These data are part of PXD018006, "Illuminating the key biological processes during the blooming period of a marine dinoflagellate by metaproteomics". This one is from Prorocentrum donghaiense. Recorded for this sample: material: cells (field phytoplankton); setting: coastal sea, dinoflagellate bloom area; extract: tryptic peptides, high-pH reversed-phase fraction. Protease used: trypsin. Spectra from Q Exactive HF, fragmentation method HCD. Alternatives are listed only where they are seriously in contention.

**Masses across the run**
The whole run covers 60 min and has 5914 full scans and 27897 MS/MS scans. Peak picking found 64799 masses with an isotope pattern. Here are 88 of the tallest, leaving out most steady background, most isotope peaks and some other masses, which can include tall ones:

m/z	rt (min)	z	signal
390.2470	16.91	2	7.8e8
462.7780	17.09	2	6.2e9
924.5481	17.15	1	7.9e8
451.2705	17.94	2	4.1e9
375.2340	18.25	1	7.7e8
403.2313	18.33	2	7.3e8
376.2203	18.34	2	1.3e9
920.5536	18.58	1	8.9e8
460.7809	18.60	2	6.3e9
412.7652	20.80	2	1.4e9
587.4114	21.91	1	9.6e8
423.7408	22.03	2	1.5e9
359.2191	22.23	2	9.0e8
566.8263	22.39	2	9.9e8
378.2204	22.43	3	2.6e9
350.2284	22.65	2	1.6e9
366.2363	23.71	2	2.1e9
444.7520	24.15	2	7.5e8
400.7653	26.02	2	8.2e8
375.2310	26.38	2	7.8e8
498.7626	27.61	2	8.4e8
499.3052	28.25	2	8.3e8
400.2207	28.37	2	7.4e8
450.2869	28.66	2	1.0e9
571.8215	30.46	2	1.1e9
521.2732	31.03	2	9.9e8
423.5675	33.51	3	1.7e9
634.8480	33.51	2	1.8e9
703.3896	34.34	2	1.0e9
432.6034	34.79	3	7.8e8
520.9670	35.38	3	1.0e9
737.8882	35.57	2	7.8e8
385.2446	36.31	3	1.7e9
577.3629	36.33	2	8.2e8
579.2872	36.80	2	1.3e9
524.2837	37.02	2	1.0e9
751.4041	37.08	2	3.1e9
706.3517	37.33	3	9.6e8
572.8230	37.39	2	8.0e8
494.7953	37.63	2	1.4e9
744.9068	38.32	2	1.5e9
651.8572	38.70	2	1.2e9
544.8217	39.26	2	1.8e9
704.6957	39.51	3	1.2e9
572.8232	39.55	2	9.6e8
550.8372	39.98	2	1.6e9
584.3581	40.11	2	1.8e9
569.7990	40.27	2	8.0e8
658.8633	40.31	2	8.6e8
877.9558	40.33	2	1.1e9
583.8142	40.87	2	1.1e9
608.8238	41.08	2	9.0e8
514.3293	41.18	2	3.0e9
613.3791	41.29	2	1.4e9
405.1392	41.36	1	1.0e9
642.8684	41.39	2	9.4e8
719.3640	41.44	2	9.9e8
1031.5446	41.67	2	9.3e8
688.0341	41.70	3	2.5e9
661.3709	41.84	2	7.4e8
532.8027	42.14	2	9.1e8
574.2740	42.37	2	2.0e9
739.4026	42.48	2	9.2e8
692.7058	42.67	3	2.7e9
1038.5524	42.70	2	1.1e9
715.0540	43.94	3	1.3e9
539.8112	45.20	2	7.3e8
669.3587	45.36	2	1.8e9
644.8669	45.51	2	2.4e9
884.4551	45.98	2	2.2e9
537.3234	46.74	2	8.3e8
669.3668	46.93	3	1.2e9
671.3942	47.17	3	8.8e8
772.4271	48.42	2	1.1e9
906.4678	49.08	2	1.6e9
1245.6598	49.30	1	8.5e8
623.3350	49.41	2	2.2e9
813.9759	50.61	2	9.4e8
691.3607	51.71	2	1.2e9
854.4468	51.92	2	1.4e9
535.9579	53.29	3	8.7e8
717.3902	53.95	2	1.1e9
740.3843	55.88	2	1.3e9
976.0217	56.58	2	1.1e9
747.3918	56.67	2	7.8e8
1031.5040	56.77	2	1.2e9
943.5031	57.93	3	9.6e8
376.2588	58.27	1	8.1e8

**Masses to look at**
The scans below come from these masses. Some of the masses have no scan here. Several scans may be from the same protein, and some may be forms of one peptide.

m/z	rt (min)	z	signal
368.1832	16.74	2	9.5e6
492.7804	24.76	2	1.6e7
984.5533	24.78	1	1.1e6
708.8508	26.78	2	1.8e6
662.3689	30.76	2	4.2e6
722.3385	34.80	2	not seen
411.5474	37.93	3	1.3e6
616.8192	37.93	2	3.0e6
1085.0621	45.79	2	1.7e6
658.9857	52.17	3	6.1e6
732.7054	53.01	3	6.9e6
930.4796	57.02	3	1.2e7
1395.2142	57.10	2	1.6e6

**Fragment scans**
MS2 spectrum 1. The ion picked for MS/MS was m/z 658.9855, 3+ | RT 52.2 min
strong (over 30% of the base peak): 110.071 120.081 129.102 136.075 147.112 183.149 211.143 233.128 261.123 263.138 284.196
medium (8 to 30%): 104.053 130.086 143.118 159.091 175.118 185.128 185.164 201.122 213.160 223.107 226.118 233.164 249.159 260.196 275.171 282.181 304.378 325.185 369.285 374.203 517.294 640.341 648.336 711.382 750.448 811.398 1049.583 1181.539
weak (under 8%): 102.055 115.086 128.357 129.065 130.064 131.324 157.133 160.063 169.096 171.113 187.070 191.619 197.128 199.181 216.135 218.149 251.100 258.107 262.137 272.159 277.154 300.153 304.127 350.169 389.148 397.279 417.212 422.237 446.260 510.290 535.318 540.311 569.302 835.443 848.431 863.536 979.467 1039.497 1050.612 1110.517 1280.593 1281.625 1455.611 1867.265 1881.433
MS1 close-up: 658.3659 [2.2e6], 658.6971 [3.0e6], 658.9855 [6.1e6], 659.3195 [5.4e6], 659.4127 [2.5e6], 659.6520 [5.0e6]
Top hit: PYLASYVSDMHAAFFGAK (99%)
Protein: Uncharacterized protein (PCOR1329_LOCUS57046, A0ABN9VDH7, Prorocentrum cordatum)
Fragment ions:
immonium M	104.053
immonium H	110.071
immonium F	120.081
y1-H2O	129.102
y1-NH3	130.086
immonium Y	136.075
y1	147.112
y2-NH3	201.122
y2	218.149
a2	233.128
b2	261.123
internal LAS	272.159
y3	275.171
internal SYV	350.169
b3	374.203
y4	422.237
y5	569.302
y6	640.341
y7	711.382
y8	848.431
y9	979.467
y11	1181.539
y12	1280.593

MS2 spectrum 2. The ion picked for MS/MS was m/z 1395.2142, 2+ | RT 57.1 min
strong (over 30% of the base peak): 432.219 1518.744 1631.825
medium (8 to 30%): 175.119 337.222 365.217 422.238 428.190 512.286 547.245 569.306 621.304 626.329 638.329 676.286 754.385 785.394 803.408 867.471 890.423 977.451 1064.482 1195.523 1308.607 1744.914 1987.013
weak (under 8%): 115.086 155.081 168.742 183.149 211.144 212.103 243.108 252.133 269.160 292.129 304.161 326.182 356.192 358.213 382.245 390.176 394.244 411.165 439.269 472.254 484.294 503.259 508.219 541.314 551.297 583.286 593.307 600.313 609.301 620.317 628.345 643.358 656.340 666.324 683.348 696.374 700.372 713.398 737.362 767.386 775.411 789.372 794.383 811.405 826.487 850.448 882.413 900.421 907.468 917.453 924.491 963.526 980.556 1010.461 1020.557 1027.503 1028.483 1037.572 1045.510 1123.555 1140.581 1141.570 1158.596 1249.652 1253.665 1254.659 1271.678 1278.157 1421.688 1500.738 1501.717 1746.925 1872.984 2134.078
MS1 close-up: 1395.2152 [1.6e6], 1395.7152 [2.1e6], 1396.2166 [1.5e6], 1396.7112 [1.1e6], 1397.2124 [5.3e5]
Top hit: SFGPGPLFNQILPLLMSSTLEDQER (99%)
Protein: Splicing factor 3B subunit 1 (PCOR1329_LOCUS85685, A0ABN9YGS2, Prorocentrum cordatum)
Fragment ions:
internal GP	155.081
y1	175.119
internal PL-CO	183.149
internal PL	211.144
internal GPG	212.103
internal NQ	243.108
internal PGP	252.133
b3	292.129
y2	304.161
internal NQI	356.192
internal PLF	358.213
internal PGPL	365.217
internal FNQ	390.176
b5-H2O	428.190
y3	432.219
internal PLFN	472.254
internal LFNQ	503.259
internal PGPLF	512.286
y4	547.245
internal PLFNQ	600.313
internal PGPLFN	626.329
a7	628.345
b7-H2O	638.329
b7	656.340
y5	676.286
internal PLFNQI	713.398
a8	775.411
b8-H2O	785.394
y6	789.372
b8	803.408
y7	890.423
b9-NH3	900.421
b9	917.453
y8	977.451
b10-H2O	1027.503
b10-NH3	1028.483
b10	1045.510
y9	1064.482
b11-H2O	1140.581
b11-NH3	1141.570
b11	1158.596
y10	1195.523
y22²⁺	1249.652
b12-H2O	1253.665
b12-NH3	1254.659
b12	1271.678
y23²⁺	1278.157
y11	1308.607
y12	1421.688
y13-H2O	1500.738
y13-NH3	1501.717
y13	1518.744
y14	1631.825
y15	1744.914
y16	1872.984
y17	1987.013
y18	2134.078

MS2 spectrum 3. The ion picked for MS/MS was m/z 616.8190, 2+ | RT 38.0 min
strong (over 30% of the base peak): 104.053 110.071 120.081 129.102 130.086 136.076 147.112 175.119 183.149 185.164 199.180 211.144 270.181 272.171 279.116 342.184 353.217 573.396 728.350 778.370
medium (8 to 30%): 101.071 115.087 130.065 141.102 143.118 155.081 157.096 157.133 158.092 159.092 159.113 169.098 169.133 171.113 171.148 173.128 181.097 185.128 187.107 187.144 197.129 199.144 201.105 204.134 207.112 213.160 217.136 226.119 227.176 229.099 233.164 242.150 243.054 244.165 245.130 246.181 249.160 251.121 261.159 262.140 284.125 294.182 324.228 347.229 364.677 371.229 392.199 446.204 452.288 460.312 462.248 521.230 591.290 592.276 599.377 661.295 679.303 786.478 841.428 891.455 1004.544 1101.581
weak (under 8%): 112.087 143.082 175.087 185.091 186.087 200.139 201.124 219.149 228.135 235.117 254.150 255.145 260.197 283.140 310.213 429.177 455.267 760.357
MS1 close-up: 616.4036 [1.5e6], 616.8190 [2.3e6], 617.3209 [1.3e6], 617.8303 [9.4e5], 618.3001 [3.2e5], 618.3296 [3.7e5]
Top hit: MFIIHEVMGR (99%)
Protein: Phosphofructokinase domain-containing protein (PCOR1329_LOCUS20367, A0ABN9RGM1, Prorocentrum cordatum)
Fragment ions:
immonium M	104.053
immonium H	110.071
immonium R-NH3	112.087
immonium F	120.081
y1-NH3	158.092
y1	175.119
a2	251.121
b2	279.116
y6²⁺	364.677
b3	392.199
y4	462.248
y5	591.290
y6	728.350
y7	841.428
y9	1101.581

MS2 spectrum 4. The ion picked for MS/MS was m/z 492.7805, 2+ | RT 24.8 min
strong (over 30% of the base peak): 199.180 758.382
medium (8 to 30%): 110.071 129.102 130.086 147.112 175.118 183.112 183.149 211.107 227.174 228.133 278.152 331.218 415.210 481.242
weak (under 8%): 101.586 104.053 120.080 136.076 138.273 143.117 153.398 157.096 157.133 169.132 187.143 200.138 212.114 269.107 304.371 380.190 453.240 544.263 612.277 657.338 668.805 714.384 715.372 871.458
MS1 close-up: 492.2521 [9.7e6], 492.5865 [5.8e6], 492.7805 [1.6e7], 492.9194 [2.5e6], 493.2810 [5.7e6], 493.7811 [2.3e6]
Top hit: IITLEHMK (99%)
Protein: Adenosylhomocysteinase (PCOR1329_LOCUS9639, A0ABN9Q852, Prorocentrum cordatum)
Fragment ions:
immonium M	104.053
immonium H	110.071
y1-H2O	129.102
y1-NH3	130.086
y1	147.112
a2	199.180
b2	227.174
internal HM	269.107
y2	278.152
internal LEH	380.190
y3	415.210
y5	657.338
y6	758.382
y7	871.458

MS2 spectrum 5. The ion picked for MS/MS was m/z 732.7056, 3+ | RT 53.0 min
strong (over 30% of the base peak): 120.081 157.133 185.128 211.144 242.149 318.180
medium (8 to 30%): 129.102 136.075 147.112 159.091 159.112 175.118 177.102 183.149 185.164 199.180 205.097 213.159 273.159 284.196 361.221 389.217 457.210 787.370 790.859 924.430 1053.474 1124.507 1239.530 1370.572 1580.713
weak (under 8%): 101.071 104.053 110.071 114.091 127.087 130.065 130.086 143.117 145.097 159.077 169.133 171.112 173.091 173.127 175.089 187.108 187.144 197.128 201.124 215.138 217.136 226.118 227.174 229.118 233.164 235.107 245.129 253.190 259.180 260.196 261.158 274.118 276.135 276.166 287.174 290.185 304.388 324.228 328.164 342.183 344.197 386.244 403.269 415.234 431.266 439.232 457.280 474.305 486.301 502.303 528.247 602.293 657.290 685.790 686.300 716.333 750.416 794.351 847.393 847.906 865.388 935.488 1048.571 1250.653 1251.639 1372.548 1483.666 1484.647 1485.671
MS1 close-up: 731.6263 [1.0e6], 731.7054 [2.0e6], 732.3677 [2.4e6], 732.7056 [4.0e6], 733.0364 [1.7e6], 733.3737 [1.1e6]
Top hit: AIGFIIPLMDAEHANYYTR via the M+1 peak (99%)
Protein: Splicing factor 3B subunit 1 (PCOR1329_LOCUS85685, A0ABN9YGS2, Prorocentrum cordatum)
Fragment ions:
immonium M	104.053
immonium H	110.071
immonium F	120.081
immonium Y	136.075
internal IG-CO	143.117
a2	157.133
internal IG	171.112
y1	175.118
internal GF-CO	177.102
internal IP-CO	183.149
b2	185.128
internal II-CO	199.180
internal GF	205.097
internal IP	211.144
internal LM-CO	217.136
internal II	227.174
internal FI-CO	233.164
b3	242.149
internal LM	245.129
internal FI	261.158
y2	276.166
internal IGF	318.180
internal IIP	324.228
internal PLM	342.183
a4	361.221
b4	389.217
internal IGFI	431.266
y3	439.232
internal PLMD	457.210
a5	474.305
b5	502.303
internal PLMDA	528.247
y4	602.293
internal PLMDAE	657.290
y11²⁺	685.790
y5	716.333
y6	787.370
y13²⁺	790.859
y14²⁺	847.393
y7	924.430
y8	1053.474
y9	1124.507
y10	1239.530
y11	1370.572
y12	1483.666
y13	1580.713

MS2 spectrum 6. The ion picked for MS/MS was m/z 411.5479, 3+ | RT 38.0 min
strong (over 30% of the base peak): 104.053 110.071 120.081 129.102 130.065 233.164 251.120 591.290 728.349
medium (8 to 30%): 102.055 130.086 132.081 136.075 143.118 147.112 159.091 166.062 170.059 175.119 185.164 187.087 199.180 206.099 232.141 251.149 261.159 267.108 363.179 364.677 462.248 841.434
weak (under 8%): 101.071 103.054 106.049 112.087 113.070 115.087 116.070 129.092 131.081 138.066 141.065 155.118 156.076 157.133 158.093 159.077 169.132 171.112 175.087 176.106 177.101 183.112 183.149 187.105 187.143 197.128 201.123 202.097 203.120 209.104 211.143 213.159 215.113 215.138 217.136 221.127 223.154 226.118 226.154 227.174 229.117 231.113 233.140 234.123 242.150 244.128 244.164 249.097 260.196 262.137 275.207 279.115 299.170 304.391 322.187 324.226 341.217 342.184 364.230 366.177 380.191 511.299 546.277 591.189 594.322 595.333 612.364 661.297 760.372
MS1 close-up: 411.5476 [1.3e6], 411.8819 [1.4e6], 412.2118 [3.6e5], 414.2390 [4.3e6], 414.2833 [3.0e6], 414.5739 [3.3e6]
The same neutral mass as scan 3, at another charge and at about the same time. Recurring here: scan 3's b2, y1, y4, y5, y6, y6²⁺ and y7.
Top hit: MFIIHEVMGR (99%)
Protein: Phosphofructokinase domain-containing protein (PCOR1329_LOCUS20367, A0ABN9RGM1, Prorocentrum cordatum)
Fragment ions:
immonium E	102.055
immonium M	104.053
immonium H	110.071
immonium R-NH3	112.087
immonium F	120.081
y1-NH3	158.093
y1	175.119
internal II-CO	199.180
internal EV-CO	201.123
internal VM-CO	203.120
y2-NH3	215.113
internal IH-CO	223.154
internal II	227.174
internal EV	229.117
internal VM	231.113
y2	232.141
internal FI-CO	233.164
internal HE-H2O	249.097
a2	251.120
internal IH	251.149
internal FI	261.159
internal HE	267.108
b2	279.115
y3	363.179
internal IIH	364.230
y6²⁺	364.677
internal HEV	366.177
internal IHE	380.191
y4	462.248
internal FIIH	511.299
y5	591.290
y6	728.349
y7	841.434

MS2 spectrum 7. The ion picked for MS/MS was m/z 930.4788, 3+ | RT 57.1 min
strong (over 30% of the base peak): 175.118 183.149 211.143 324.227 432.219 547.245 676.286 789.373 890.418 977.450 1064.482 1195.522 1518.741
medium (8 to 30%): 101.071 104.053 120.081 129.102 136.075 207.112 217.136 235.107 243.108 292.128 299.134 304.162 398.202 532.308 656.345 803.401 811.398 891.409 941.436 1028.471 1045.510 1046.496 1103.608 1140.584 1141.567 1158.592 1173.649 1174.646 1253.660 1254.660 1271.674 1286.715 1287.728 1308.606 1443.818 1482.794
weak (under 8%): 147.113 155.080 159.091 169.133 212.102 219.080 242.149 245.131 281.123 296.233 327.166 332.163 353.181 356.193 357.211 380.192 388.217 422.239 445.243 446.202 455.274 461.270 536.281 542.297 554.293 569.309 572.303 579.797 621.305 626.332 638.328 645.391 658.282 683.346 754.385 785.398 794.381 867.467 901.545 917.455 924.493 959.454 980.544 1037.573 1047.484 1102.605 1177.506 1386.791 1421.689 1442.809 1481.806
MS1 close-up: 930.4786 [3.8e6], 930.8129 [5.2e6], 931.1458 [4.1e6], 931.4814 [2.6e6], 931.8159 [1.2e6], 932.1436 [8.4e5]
The same neutral mass as scan 2, in a different charge state and at about the same time. The peaks in common include that scan's y6, y7, y8, y9, y10, y11, y12 and y13.
Top hit: SFGPGPLFNQILPLLMSSTLEDQER (99%)
Protein: Splicing factor 3B subunit 1 (PCOR1329_LOCUS85685, A0ABN9YGS2, Prorocentrum cordatum)
Fragment ions:
immonium Q	101.071
immonium M	104.053
immonium F	120.081
internal GP	155.080
y1	175.118
internal PL-CO	183.149
a2	207.112
internal PL	211.143
internal GPG	212.102
internal LM-CO	217.136
internal MS	219.080
b2	235.107
internal QI	242.149
internal NQ	243.108
internal LM	245.131
b3	292.128
y2	304.162
internal ILP	324.227
internal LMS	332.163
internal NQI	356.193
y3	432.219
b5	446.202
internal PLLMS	542.297
y4	547.245
internal PGPLFN	626.332
b7-H2O	638.328
b7	656.345
y5-H2O	658.282
y5	676.286
b8-H2O	785.398
y6	789.373
b8	803.401
y7	890.418
b9	917.455
y8	977.450
b10-NH3	1028.471
b10	1045.510
y9	1064.482
b11-H2O	1140.584
b11-NH3	1141.567
b11	1158.592
y10-H2O	1177.506
y10	1195.522
b12-H2O	1253.660
b12-NH3	1254.660
b12	1271.674
y11	1308.606
y12	1421.689
b14	1481.806
y13	1518.741

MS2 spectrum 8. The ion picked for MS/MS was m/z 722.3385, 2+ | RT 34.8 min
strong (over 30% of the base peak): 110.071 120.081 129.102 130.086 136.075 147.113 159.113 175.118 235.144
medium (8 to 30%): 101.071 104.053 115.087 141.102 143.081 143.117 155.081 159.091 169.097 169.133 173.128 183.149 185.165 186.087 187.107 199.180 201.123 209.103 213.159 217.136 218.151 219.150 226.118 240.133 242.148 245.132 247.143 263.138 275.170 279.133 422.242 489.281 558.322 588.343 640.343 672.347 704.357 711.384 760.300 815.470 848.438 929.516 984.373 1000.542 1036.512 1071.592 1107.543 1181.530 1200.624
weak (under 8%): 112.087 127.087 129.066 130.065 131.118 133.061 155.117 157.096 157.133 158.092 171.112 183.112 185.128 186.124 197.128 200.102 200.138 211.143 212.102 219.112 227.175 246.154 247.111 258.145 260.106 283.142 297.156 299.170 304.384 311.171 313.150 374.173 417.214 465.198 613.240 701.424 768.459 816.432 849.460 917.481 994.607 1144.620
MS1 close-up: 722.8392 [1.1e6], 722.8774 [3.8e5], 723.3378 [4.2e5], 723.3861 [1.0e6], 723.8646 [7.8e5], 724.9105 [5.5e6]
Compared with scan 1, this peptide measures about 531.27 Da lighter. Shared peaks include scan 1's y1, y2, y3, y4, y6, y7, y8 and y11.
Top hit: YVSDMHAAFFGAK (99%)
Protein: Uncharacterized protein (PCOR1329_LOCUS57046, A0ABN9VDH7, Prorocentrum cordatum)
Fragment ions:
immonium M	104.053
immonium H	110.071
immonium F	120.081
y1-H2O	129.102
y1-NH3	130.086
immonium Y	136.075
y1	147.113
y2-H2O	200.138
y2-NH3	201.123
y2	218.151
a2	235.144
b2-H2O	245.132
y3-NH3	258.145
b2	263.138
y3	275.170
y4	422.242
b4	465.198
y6	640.343
y7	711.384
y8	848.438
y11	1181.530

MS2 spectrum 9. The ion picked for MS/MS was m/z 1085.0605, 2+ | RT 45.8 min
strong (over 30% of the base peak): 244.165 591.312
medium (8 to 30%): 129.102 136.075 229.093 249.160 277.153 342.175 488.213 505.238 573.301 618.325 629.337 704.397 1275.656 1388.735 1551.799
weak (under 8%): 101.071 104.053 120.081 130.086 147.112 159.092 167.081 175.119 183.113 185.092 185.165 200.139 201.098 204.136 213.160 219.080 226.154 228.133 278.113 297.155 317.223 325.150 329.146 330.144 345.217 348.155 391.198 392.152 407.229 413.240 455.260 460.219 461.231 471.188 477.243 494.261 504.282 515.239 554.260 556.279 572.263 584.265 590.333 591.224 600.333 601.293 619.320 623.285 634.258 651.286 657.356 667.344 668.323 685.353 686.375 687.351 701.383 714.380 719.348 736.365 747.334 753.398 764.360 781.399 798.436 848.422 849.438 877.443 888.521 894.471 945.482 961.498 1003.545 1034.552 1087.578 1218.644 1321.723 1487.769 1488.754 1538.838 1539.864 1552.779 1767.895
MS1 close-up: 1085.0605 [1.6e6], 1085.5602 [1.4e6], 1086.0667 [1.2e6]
Top hit: LYNNLYIGSQDALIPSYPK (99%)
Protein: Splicing factor 3B subunit 1 (PCOR1329_LOCUS85685, A0ABN9YGS2, Prorocentrum cordatum)
Fragment ions:
immonium Q	101.071
y1-H2O	129.102
y1-NH3	130.086
immonium Y	136.075
y1	147.112
internal PS-H2O	167.081
internal PS	185.092
internal NL-CO	200.139
internal NN-CO	201.098
y2-H2O	226.154
internal NL	228.133
internal NN	229.093
y2	244.165
a2	249.160
b2	277.153
internal YN	278.113
internal PSY-H2O	330.144
internal NNL	342.175
internal PSY	348.155
b3	391.198
y3	407.229
internal DALI	413.240
a4	477.243
b4-NH3	488.213
y4	494.261
internal NLYI	504.282
b4	505.238
y5-H2O	573.301
a5	590.333
y5	591.312
b5-NH3	601.293
b5	618.325
y6	704.397
b6-NH3	764.360
b7-NH3	877.443
y8	888.521
b7	894.471
y9	1003.545
y11	1218.644
y12	1275.656
y13	1388.735
y14	1551.799

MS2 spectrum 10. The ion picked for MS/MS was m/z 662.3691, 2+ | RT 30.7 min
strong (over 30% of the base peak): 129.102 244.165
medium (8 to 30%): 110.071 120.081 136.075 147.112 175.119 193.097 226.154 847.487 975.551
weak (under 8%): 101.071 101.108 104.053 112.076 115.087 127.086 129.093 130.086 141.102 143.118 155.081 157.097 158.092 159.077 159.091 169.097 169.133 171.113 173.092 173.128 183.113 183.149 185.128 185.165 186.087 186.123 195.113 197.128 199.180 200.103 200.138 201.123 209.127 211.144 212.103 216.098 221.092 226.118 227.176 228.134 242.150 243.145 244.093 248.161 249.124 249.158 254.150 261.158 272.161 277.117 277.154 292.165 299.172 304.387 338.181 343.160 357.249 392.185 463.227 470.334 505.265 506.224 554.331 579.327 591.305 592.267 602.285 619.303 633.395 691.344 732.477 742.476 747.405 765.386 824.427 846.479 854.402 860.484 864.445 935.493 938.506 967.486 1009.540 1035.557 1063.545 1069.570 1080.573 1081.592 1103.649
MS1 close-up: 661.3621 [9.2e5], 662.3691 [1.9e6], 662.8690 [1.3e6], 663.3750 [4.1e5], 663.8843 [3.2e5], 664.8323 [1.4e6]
Top hit: unknown

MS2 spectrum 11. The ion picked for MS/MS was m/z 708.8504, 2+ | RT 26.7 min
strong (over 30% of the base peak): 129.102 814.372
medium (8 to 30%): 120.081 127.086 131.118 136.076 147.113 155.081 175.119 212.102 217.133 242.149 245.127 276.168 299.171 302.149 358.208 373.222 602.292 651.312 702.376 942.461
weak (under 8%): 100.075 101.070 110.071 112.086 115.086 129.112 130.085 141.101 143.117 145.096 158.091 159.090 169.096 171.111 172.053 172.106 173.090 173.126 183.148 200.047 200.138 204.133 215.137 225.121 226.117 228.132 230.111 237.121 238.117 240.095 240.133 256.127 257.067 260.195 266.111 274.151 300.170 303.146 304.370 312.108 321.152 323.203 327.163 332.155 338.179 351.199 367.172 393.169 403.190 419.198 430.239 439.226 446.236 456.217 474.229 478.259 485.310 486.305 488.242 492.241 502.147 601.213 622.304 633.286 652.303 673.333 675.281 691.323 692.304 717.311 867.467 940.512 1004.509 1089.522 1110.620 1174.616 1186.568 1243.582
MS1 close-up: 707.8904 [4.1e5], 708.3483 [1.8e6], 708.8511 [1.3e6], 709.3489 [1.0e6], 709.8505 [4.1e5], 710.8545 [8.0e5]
Top hit: ATGPFKPDTYRY via the M+1 peak (99%)
Protein: a variant or close relative of Adenosylhomocysteinase (PCOR1329_LOCUS9639, A0ABN9Q852, Prorocentrum cordatum)
Fragment ions:
immonium R-NH3	112.086
immonium F	120.081
immonium R	129.112
immonium Y	136.076
a2	145.096
b2-H2O	155.081
b2	173.090
b3-H2O	212.102
b3	230.111
internal TGP-H2O	238.117
internal TGP	256.127
internal GPF	302.149
y2-NH3	321.152
b4	327.163
y2	338.179
internal PFK	373.222
internal TGPF	403.190
internal GPFK	430.239
a5	446.236
b5-H2O	456.217
b5	474.229
internal FKPD	488.242
y4	602.292
y10²⁺	622.304
y5	717.311
y6	814.372
y7	942.461
y8	1089.522
y9	1186.568

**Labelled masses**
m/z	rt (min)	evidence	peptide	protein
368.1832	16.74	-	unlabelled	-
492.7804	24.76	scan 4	IITLEHMK	Adenosylhomocysteinase (A0ABN9Q852)
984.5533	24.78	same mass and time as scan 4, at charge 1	IITLEHMK	Adenosylhomocysteinase (A0ABN9Q852)
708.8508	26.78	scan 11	ATGPFKPDTYRY via the M+1 peak	a variant or close relative of Adenosylhomocysteinase (A0ABN9Q852)
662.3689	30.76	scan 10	unlabelled	-
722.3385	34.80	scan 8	YVSDMHAAFFGAK	Uncharacterized protein (A0ABN9VDH7)
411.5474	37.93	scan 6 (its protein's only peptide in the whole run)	MFIIHEVMGR	Phosphofructokinase domain-containing protein (A0ABN9RGM1) (rests on one peptide)
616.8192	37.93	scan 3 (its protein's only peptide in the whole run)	MFIIHEVMGR	Phosphofructokinase domain-containing protein (A0ABN9RGM1) (rests on one peptide)
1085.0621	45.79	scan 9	LYNNLYIGSQDALIPSYPK	Splicing factor 3B subunit 1 (A0ABN9YGS2)
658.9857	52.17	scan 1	PYLASYVSDMHAAFFGAK	Uncharacterized protein (A0ABN9VDH7)
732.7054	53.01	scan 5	AIGFIIPLMDAEHANYYTR via the M+1 peak	Splicing factor 3B subunit 1 (A0ABN9YGS2)
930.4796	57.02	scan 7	SFGPGPLFNQILPLLMSSTLEDQER	Splicing factor 3B subunit 1 (A0ABN9YGS2)
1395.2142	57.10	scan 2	SFGPGPLFNQILPLLMSSTLEDQER	Splicing factor 3B subunit 1 (A0ABN9YGS2)

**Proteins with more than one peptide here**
- Scans 1 and 8: 2 peptides of Uncharacterized protein (PCOR1329_LOCUS57046, A0ABN9VDH7, Prorocentrum cordatum). These scans cover residues 176-193 of its 193 residues.
- Scans 2, 5, 7 and 9: 3 peptides of Splicing factor 3B subunit 1 (PCOR1329_LOCUS85685, A0ABN9YGS2, Prorocentrum cordatum). These scans cover residues 476-500, 700-718 and 1220-1238 of its 1256 residues.
- Scans 4 and 11: 2 peptides of Adenosylhomocysteinase (PCOR1329_LOCUS9639, A0ABN9Q852, Prorocentrum cordatum) or of its close relatives.